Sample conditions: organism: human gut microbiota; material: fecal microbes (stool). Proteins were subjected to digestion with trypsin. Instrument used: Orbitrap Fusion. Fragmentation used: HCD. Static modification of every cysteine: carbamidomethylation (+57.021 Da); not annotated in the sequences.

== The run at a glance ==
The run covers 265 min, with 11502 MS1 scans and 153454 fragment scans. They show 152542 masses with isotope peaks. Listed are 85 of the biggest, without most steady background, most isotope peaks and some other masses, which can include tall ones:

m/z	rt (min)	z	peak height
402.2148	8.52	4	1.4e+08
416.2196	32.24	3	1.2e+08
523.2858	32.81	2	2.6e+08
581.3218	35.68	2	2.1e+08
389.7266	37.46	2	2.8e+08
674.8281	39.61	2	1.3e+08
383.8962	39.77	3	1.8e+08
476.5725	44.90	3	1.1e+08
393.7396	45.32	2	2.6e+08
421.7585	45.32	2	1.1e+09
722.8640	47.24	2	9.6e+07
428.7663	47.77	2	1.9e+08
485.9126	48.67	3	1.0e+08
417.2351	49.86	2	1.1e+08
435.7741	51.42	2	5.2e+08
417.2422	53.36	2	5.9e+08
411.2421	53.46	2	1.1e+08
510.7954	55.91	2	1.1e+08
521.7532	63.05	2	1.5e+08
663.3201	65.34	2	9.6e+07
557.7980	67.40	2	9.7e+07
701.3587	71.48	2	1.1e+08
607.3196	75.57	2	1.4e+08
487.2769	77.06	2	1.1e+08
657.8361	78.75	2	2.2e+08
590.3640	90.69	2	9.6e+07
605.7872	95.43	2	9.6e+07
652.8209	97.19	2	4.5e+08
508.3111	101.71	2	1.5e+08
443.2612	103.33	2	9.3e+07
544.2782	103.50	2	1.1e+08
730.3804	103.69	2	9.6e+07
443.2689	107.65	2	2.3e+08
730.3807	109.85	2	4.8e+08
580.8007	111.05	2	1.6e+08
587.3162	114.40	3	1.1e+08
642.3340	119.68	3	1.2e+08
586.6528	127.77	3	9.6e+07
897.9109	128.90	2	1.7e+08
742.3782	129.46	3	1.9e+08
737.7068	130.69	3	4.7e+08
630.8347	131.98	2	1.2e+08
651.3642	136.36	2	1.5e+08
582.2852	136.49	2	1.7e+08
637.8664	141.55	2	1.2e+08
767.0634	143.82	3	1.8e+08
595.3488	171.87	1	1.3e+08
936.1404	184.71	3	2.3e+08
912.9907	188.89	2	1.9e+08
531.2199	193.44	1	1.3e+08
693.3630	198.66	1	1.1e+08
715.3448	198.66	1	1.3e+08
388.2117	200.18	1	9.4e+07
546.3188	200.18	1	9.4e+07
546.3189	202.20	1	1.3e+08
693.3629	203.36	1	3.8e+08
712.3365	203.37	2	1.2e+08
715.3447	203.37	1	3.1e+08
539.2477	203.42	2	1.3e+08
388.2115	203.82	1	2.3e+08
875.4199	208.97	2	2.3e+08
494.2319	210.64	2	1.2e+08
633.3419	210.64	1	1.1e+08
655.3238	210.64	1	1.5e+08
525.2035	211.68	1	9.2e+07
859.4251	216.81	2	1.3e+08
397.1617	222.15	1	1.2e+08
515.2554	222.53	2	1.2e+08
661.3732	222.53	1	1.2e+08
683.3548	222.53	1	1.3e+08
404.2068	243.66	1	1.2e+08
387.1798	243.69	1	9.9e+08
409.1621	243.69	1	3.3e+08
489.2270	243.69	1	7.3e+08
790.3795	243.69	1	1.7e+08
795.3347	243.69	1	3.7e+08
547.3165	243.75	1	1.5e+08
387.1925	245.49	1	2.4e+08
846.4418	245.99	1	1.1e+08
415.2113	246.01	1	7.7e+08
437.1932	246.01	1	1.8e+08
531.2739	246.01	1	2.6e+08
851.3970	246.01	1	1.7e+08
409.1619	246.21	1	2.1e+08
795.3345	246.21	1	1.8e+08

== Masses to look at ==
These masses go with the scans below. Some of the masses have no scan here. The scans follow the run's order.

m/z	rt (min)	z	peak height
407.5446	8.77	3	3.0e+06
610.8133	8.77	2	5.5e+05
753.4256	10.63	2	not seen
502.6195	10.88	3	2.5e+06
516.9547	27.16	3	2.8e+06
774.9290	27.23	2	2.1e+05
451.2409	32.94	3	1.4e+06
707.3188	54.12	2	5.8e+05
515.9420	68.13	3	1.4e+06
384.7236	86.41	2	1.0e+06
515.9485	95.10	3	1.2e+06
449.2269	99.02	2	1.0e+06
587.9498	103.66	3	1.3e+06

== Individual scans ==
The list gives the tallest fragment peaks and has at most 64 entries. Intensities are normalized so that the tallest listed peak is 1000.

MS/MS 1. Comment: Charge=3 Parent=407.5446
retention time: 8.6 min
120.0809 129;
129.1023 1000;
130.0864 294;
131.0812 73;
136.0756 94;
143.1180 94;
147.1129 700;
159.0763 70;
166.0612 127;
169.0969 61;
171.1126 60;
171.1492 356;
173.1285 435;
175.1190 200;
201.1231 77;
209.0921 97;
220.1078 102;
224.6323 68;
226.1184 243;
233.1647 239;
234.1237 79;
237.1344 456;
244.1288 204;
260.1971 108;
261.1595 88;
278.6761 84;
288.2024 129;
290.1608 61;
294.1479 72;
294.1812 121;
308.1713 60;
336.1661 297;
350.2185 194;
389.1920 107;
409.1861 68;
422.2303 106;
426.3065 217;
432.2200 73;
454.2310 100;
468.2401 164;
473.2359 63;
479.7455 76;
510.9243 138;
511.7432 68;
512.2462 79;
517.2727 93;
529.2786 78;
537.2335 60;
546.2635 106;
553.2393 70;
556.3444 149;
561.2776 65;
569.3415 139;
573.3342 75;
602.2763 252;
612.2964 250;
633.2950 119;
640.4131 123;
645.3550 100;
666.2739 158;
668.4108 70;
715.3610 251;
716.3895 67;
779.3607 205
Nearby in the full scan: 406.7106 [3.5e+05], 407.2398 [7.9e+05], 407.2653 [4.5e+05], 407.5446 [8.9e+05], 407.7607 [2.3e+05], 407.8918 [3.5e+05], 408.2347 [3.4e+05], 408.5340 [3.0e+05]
Peptide call: unassigned

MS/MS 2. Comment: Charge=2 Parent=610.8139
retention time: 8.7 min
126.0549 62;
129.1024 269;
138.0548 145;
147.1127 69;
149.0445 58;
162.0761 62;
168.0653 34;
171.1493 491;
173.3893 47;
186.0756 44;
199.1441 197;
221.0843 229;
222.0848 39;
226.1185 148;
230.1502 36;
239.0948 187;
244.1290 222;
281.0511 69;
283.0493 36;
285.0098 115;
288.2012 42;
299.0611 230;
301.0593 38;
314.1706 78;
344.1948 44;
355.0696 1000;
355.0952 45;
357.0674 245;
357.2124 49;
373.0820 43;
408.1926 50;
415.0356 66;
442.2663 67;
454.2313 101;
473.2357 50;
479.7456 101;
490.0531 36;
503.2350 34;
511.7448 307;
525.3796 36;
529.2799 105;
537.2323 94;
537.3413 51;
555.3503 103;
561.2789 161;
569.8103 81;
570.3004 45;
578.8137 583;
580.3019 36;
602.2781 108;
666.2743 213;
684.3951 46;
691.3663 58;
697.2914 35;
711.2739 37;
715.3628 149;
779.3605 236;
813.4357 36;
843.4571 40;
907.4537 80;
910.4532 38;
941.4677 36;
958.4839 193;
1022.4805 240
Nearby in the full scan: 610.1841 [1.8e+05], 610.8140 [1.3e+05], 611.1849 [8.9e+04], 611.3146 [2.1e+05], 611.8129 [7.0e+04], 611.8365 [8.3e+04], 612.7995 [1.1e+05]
Peptide call: no reliable match

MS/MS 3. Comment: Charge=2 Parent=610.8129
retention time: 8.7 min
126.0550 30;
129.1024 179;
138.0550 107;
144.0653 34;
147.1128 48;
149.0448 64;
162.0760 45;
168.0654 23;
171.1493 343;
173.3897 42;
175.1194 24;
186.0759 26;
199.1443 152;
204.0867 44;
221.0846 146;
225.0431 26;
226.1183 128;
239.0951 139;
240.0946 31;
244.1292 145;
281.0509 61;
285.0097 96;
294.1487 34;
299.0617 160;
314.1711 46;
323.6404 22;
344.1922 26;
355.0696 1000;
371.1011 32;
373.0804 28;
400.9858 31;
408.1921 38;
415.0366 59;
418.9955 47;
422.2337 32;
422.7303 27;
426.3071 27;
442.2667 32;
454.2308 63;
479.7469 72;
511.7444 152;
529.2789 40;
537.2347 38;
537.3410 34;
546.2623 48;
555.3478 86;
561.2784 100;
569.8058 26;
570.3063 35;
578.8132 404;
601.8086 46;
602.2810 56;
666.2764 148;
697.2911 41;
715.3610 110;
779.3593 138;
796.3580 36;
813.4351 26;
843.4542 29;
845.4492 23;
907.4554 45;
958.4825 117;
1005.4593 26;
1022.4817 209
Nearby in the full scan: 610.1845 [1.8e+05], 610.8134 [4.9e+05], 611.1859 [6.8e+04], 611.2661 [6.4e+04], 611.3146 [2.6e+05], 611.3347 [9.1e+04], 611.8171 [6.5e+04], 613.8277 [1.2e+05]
Peptide call: none found

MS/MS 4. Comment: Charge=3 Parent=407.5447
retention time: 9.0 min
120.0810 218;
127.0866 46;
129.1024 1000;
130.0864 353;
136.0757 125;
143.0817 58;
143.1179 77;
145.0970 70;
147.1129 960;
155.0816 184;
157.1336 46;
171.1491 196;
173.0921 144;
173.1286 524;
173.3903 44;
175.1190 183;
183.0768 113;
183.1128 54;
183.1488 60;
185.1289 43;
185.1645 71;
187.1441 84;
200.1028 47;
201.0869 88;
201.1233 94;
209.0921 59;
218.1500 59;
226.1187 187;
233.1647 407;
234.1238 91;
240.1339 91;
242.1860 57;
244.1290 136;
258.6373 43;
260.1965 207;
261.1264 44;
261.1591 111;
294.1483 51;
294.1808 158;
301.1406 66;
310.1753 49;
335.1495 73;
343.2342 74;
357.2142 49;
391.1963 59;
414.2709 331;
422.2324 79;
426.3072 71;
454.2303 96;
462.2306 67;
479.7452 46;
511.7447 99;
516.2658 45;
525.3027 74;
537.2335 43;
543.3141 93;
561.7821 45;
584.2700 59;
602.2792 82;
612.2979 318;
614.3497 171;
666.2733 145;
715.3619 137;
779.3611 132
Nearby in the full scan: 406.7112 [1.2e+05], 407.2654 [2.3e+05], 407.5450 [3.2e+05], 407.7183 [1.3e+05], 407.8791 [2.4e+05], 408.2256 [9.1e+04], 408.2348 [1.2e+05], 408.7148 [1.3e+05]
Peptide call: no confident match

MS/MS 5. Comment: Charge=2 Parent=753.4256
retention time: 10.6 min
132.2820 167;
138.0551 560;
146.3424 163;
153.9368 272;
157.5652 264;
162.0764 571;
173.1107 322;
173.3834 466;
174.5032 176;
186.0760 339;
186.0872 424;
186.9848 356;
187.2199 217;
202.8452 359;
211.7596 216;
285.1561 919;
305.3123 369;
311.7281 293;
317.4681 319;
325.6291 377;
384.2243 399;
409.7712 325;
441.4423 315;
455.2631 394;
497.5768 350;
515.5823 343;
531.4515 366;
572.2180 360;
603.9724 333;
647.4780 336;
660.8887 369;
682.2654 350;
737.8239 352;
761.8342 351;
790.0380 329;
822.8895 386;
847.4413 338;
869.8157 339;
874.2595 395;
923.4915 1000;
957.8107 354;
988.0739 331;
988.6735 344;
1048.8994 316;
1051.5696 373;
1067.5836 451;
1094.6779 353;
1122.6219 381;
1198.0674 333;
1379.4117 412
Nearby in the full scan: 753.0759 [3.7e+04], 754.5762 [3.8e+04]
Peptide call: GQVVAKPGSVTPHTK
Assignment confidence: 75%
Annotation: 186.0872 is b2 | 285.1561 is b3 | 384.2243 is b4 | 455.2631 is b5 | 660.8887 is y13++ | 923.4915 is y9 | 1051.5696 is y10 | 1122.6219 is y11

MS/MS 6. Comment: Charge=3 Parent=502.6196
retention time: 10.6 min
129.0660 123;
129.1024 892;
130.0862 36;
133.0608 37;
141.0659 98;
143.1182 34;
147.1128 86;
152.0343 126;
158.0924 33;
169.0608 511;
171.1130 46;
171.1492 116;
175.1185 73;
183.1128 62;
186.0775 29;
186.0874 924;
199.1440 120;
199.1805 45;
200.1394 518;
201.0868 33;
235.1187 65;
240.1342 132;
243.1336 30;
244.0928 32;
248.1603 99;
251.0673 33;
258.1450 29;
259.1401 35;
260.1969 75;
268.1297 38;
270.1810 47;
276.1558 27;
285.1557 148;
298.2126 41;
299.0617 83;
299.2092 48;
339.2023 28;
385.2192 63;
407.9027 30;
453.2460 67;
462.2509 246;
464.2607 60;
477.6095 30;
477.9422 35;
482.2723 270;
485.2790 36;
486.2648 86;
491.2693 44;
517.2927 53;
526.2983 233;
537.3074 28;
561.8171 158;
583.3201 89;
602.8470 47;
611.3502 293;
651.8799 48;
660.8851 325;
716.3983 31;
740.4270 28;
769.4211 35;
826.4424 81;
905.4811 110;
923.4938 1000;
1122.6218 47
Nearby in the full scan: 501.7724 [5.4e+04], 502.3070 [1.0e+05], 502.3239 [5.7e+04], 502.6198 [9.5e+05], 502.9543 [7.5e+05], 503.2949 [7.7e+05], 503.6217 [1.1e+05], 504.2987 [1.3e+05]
Peptide call: GQVVAKPGSVTPHTK
Assignment confidence: 99%
Annotation: 129.1024 is y1-H2O | 130.0862 is y1-NH3 | 143.1182 is internal-VA-CO | 147.1128 is y1 | 158.0924 is a2 | 169.0608 is b2-NH3 | 171.1130 is internal-VA | 171.1492 is internal-VV-CO | 186.0874 is b2 | 199.1440 is internal-VV | 200.1394 is internal-AK | 235.1187 is internal-PH | 248.1603 is y2 | 268.1297 is b3-NH3 | 270.1810 is internal-VVA | 285.1557 is b3 | 299.2092 is internal-VAK | 385.2192 is y3 | 407.9027 is y12+++ | 453.2460 is y9-H2O++ | 462.2509 is y9++ | 464.2607 is y4-H2O | 482.2723 is y4 | 517.2927 is y10-H2O++ | 526.2983 is y10++ | 561.8171 is y11++ | 583.3201 is y5 | 611.3502 is y12++ | 651.8799 is y13-H2O++ | 660.8851 is y13++ | 716.3983 is y14-NH3++ | 769.4211 is y7 | 826.4424 is y8 | 905.4811 is y9-H2O | 923.4938 is y9 | 1122.6218 is y11

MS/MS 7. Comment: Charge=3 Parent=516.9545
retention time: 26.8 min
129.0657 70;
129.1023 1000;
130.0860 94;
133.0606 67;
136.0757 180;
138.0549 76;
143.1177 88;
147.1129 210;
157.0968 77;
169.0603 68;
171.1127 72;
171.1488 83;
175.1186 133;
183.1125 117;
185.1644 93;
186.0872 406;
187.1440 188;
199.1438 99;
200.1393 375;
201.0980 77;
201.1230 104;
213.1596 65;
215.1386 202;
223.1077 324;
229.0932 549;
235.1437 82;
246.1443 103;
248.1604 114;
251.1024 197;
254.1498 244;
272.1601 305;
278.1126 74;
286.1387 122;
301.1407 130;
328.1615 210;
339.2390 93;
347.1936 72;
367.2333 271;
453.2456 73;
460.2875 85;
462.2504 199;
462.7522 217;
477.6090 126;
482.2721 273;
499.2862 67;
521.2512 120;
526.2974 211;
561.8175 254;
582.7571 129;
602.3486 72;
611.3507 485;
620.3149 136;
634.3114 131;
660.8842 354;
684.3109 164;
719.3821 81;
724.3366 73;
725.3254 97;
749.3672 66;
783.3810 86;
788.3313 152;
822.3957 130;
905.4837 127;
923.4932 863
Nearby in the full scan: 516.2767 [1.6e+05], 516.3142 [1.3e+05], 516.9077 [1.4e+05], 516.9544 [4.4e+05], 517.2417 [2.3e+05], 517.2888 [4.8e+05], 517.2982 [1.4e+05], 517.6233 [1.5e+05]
Relative to scan 6, this peptide measures about 43.00 Da heavier. Recurring here: that scan's y2, y4, y9, y9++, y10++, y11++, y12++ and y13++. Shifted by that mass: that scan's b2 to 229.0932, b3 to 328.1615.
Peptide call: (carb)-GQVVAKPGSVTPHTK
Assignment confidence: 70%
Annotation: 129.1023 is y1-H2O | 130.0860 is y1-NH3 | 147.1129 is y1 | 201.0980 is a2 | 229.0932 is b2 | 248.1604 is y2 | 328.1615 is b3 | 453.2456 is y9-H2O++ | 462.2504 is y9++ | 462.7522 is y9++ isotope | 482.2721 is y4 | 526.2974 is y10++ | 561.8175 is y11++ | 602.3486 is y12-H2O++ | 611.3507 is y12++ | 660.8842 is y13++ | 905.4837 is y9-H2O | 923.4932 is y9

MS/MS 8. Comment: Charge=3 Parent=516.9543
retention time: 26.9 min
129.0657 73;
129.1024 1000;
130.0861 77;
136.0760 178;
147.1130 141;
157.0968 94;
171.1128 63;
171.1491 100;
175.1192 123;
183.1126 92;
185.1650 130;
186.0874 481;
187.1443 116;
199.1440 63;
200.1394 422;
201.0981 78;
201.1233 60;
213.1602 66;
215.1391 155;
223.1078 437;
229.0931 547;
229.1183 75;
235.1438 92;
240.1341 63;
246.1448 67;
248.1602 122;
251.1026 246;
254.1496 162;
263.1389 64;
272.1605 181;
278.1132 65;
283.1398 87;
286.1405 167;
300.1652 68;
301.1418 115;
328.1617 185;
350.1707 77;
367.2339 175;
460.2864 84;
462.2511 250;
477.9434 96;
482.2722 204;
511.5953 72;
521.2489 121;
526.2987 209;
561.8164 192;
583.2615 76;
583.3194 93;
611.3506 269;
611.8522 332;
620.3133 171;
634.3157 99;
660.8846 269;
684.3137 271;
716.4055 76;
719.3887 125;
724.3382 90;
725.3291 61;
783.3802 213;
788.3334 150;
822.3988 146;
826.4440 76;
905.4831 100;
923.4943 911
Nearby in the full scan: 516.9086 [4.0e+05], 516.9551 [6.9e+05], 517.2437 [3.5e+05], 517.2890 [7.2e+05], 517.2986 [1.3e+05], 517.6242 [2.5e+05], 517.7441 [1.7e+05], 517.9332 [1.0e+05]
Relative to scan 6, the neutral mass is about 43.00 Da heavier. Shared peaks include that scan's y5, y8, y9, y9++, y10++, y11++, y12++ and y13++. Moved by the same mass: that scan's b2 to 229.0931, b3 to 328.1617.
Peptide call: (carb)-GQVVAKPGSVTPHTK
Assignment confidence: 80%
Annotation: 129.1024 is y1-H2O | 130.0861 is y1-NH3 | 147.1130 is y1 | 201.0981 is a2 | 229.0931 is b2 | 248.1602 is y2 | 300.1652 is a3 | 328.1617 is b3 | 462.2511 is y9++ | 482.2722 is y4 | 526.2987 is y10++ | 561.8164 is y11++ | 583.3194 is y5 | 611.3506 is y12++ | 611.8522 is y12++ isotope | 660.8846 is y13++ | 716.4055 is y14-NH3++ | 826.4440 is y8 | 905.4831 is y9-H2O | 923.4943 is y9

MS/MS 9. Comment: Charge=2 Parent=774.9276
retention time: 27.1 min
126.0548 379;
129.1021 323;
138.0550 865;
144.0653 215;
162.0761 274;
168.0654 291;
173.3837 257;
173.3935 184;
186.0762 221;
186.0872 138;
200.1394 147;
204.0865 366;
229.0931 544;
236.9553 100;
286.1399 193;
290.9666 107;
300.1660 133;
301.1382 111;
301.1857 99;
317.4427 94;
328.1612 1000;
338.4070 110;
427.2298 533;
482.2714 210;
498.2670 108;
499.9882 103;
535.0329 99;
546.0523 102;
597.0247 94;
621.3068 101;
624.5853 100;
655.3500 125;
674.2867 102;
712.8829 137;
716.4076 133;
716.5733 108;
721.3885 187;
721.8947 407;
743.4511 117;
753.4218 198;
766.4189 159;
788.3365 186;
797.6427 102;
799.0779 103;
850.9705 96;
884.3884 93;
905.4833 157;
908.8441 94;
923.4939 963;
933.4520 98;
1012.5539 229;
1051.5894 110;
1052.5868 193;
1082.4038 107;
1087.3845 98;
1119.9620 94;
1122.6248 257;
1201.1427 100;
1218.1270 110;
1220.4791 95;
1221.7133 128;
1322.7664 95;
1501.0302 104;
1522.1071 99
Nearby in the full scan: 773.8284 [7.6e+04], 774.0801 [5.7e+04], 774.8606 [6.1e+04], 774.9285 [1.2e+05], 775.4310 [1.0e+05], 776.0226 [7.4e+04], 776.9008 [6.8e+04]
Peptide call: (carb)-GQVVAKPGSVTPHTK
Assignment confidence: 40%
Annotation: 129.1021 is y1-H2O | 229.0931 is b2 | 300.1660 is a3 | 328.1612 is b3 | 427.2298 is b4 | 482.2714 is y4 | 498.2670 is b5 | 716.4076 is y14-NH3++ | 766.4189 is parent-NH3++ | 905.4833 is y9-H2O | 923.4939 is y9 | 1051.5894 is y10 | 1122.6248 is y11

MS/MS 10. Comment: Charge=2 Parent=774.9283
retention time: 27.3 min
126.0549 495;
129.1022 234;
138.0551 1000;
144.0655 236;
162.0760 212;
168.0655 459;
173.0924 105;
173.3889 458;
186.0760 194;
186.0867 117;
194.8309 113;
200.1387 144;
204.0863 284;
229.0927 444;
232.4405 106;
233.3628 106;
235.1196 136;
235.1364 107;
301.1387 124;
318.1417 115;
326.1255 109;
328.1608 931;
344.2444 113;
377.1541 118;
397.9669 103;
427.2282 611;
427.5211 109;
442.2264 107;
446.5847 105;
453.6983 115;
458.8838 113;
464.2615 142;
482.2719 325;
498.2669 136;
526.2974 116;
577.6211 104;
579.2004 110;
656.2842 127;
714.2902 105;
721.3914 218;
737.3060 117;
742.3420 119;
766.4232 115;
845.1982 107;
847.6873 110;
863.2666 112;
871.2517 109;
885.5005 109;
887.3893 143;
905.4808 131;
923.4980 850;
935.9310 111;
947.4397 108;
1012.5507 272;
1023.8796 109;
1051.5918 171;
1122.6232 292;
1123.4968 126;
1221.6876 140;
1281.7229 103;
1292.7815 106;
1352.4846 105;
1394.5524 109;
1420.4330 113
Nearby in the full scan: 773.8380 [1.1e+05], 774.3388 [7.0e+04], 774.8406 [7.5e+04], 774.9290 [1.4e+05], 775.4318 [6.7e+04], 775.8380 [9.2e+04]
Peptide call: (carb)-GQVVAKPGSVTPHTK
Assignment confidence: 40%
Annotation: 129.1022 is y1-H2O | 229.0927 is b2 | 328.1608 is b3 | 427.2282 is b4 | 442.2264 is internal-PGSVT | 464.2615 is y4-H2O | 482.2719 is y4 | 498.2669 is b5 | 526.2974 is y10++ | 905.4808 is y9-H2O | 923.4980 is y9 | 1051.5918 is y10 | 1122.6232 is y11 | 1221.6876 is y12

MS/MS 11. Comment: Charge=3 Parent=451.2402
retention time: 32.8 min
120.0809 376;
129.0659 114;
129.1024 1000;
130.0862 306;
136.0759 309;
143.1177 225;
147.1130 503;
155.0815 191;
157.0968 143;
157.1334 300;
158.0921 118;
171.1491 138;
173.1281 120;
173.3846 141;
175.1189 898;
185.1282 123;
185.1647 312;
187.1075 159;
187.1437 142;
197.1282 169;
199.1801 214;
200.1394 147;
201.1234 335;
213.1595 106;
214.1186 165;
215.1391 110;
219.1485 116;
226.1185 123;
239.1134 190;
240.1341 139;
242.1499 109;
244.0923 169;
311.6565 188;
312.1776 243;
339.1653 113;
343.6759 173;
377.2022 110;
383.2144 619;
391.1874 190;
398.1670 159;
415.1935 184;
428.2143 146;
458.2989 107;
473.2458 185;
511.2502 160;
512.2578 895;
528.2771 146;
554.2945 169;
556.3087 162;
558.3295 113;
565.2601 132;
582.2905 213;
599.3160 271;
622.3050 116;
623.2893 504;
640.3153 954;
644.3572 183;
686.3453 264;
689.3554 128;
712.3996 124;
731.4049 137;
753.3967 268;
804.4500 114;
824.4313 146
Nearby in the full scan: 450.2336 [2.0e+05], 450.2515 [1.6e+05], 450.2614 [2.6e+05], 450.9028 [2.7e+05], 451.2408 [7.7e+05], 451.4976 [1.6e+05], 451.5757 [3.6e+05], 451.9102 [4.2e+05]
Peptide call: (carb)-KENIAIQEAHR
Assignment confidence: 30%
Annotation: 157.1334 is internal-IA-CO | 158.0921 is y1-NH3 | 175.1189 is y1 | 185.1282 is internal-IA | 242.1499 is internal-IQ | 244.0923 is internal-EN | 311.6565 is y5-H2O++ | 312.1776 is y2 | 377.2022 is y6++ | 383.2144 is y3 | 398.1670 is b3-NH3 | 415.1935 is b3 | 428.2143 is internal-ENIA | 511.2502 is b4-NH3 | 512.2578 is y4 | 528.2771 is b4 | 582.2905 is b5-NH3 | 599.3160 is b5 | 622.3050 is y5-H2O | 623.2893 is y5-NH3 | 640.3153 is y5 | 712.3996 is b6 | 753.3967 is y6 | 824.4313 is y7

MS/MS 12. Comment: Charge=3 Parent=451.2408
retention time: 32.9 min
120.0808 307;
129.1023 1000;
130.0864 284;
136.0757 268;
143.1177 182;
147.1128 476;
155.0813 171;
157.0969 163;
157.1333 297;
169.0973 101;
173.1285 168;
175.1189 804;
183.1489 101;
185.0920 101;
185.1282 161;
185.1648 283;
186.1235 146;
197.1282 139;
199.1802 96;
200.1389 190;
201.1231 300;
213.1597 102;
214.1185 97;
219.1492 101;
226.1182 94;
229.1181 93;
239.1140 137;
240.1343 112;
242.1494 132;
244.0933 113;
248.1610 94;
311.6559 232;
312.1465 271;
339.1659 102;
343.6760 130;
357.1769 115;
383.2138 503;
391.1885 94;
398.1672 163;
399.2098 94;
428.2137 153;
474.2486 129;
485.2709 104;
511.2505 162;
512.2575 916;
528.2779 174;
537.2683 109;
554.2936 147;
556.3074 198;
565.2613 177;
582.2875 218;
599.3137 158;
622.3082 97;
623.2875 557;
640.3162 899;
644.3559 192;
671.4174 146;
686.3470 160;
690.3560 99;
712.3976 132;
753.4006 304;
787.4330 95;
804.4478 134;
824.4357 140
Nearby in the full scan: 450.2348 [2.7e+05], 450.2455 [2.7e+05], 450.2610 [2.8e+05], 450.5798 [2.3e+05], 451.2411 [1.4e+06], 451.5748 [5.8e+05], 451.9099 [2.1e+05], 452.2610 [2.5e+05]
Peptide call: unassigned

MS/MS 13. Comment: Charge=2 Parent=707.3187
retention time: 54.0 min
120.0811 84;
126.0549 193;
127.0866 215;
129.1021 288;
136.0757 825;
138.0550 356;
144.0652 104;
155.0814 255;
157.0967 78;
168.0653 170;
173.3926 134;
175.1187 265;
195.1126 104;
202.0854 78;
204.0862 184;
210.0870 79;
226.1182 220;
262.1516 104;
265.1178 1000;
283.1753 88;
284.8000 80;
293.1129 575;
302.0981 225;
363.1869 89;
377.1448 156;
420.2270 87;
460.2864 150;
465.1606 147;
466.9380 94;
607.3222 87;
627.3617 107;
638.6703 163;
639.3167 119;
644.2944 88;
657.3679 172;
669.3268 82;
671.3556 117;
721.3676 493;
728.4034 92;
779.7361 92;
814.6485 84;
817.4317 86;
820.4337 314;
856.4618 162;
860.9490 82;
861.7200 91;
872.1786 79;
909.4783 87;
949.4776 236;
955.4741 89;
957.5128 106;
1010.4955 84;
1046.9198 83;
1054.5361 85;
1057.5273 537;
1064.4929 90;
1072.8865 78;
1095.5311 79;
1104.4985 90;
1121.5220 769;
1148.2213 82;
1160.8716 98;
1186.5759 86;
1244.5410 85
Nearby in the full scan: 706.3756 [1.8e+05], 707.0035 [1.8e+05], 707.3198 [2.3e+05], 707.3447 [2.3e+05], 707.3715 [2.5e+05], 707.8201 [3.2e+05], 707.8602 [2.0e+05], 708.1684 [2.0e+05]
Peptide call: YEGDEVNM(ox)TLAR
Assignment confidence: 99%
Annotation: 136.0757 is immonium Y | 175.1187 is y1 | 265.1178 is a2 | 293.1129 is b2 | 302.0981 is internal-EGD | 460.2864 is y4 | 465.1606 is b4 | 607.3222 is y5 | 657.3679 is y6-CH4SO | 721.3676 is y6 | 820.4337 is y7 | 949.4776 is y8 | 1057.5273 is y10-CH4SO | 1064.4929 is y9 | 1104.4985 is y10-NH3 | 1121.5220 is y10 | 1186.5759 is y11-CH4SO

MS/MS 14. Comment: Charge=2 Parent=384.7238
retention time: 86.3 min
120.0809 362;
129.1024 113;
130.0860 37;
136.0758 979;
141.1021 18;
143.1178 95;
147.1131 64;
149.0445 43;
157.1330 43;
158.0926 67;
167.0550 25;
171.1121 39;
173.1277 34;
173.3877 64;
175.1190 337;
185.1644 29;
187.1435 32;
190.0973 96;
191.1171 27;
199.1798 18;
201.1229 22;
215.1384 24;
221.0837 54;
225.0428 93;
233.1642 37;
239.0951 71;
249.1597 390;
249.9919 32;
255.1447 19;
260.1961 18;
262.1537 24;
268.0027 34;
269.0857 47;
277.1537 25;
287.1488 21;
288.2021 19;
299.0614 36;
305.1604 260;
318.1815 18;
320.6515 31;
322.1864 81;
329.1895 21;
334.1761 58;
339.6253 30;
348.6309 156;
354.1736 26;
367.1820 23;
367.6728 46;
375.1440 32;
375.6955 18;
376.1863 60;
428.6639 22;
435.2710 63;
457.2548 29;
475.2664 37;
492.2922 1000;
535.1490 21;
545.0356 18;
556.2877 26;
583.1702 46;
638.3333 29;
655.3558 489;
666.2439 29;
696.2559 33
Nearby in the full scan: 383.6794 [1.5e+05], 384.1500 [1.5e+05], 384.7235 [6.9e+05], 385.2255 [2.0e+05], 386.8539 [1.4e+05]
Peptide call: no peptide assigned

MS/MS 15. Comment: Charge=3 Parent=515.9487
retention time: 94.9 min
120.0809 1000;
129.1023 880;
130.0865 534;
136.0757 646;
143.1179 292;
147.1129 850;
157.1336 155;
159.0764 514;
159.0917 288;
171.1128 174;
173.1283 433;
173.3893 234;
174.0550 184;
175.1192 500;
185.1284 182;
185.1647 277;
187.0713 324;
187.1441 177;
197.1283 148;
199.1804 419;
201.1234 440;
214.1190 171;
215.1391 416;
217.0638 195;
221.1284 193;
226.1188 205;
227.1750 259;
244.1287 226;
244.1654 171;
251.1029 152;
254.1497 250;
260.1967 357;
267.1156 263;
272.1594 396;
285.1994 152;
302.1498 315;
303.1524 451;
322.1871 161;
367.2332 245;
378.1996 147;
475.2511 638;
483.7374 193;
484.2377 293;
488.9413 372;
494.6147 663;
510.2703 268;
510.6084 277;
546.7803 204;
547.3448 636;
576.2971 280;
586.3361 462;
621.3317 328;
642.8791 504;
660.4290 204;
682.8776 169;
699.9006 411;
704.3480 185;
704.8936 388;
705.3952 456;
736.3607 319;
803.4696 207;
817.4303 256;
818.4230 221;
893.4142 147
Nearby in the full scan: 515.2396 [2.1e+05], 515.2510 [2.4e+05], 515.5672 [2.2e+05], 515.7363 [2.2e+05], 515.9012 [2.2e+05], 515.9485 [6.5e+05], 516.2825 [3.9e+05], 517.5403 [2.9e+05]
Peptide call: unknown

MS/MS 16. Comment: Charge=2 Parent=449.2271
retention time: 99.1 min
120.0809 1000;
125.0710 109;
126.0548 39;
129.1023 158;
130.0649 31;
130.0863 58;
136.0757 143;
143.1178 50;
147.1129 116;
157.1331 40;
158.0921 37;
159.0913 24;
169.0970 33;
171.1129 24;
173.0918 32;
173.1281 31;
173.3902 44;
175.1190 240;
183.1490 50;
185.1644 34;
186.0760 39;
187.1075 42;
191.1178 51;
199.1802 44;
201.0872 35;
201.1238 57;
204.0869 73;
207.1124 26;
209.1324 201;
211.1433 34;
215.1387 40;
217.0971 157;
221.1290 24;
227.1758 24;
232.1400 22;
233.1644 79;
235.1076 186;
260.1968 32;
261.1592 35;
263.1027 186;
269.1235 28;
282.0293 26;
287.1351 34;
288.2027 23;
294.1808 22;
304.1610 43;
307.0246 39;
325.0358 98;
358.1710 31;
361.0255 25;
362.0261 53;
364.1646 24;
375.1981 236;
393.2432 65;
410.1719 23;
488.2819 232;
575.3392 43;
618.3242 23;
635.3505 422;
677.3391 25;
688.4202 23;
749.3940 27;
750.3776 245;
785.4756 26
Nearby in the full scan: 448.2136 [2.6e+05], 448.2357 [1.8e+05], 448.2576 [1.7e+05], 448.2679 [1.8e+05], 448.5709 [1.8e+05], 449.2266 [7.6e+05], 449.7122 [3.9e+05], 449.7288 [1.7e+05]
Peptide call: FDFLAER
Assignment confidence: 99%
Annotation: 120.0809 is immonium F | 158.0921 is y1-NH3 | 173.0918 is internal-AE-CO | 175.1190 is y1 | 201.0872 is internal-AE | 233.1644 is internal-FL-CO | 235.1076 is a2 | 261.1592 is internal-FL | 263.1027 is b2 | 287.1351 is y2-NH3 | 304.1610 is y2 | 358.1710 is y3-NH3 | 375.1981 is y3 | 410.1719 is b3 | 488.2819 is y4 | 618.3242 is y5-NH3 | 635.3505 is y5 | 750.3776 is y6

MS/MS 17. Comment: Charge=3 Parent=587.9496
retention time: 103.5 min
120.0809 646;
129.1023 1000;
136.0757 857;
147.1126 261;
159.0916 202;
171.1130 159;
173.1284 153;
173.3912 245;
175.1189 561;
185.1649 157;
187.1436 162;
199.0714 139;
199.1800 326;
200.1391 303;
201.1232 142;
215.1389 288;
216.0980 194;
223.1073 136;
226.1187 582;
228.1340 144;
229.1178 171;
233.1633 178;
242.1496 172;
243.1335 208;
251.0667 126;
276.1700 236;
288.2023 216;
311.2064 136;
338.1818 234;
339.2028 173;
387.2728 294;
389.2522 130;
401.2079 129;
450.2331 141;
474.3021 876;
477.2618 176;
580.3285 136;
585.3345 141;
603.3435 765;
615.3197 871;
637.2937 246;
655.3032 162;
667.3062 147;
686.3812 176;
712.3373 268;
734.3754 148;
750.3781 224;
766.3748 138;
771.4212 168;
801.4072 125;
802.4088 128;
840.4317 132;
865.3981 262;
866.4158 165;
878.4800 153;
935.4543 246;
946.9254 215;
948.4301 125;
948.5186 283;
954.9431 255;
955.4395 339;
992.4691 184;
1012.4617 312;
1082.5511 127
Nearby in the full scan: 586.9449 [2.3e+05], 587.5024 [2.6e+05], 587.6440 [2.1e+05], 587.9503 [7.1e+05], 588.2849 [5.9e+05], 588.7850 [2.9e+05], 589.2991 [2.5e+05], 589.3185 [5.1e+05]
Peptide call: FKLEESYDM(ox)ESVLR
Assignment confidence: 99%
Annotation: 120.0809 is immonium F | 136.0757 is immonium Y | 175.1189 is y1 | 276.1700 is b2 | 288.2023 is y2 | 387.2728 is y3 | 389.2522 is b3 | 474.3021 is y4 | 585.3345 is y5-H2O | 603.3435 is y5 | 686.3812 is y6-CH4SO | 734.3754 is b6 | 750.3781 is y6 | 801.4072 is y7-CH4SO | 802.4088 is y7-CH4SO isotope | 865.3981 is y7 | 1012.4617 is b8

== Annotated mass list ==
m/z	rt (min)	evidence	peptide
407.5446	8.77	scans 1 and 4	unknown
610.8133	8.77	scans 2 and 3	unknown
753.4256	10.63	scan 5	GQVVAKPGSVTPHTK (uncertain)
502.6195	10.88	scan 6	GQVVAKPGSVTPHTK
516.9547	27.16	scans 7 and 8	(carb)-GQVVAKPGSVTPHTK (uncertain)
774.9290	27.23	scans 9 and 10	(carb)-GQVVAKPGSVTPHTK (only a guess)
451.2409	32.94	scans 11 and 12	(carb)-KENIAIQEAHR (only a guess)
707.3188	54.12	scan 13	YEGDEVNM(ox)TLAR
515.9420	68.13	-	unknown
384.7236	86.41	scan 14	unknown
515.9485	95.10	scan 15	unknown
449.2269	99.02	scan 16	FDFLAER
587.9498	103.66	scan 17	FKLEESYDM(ox)ESVLR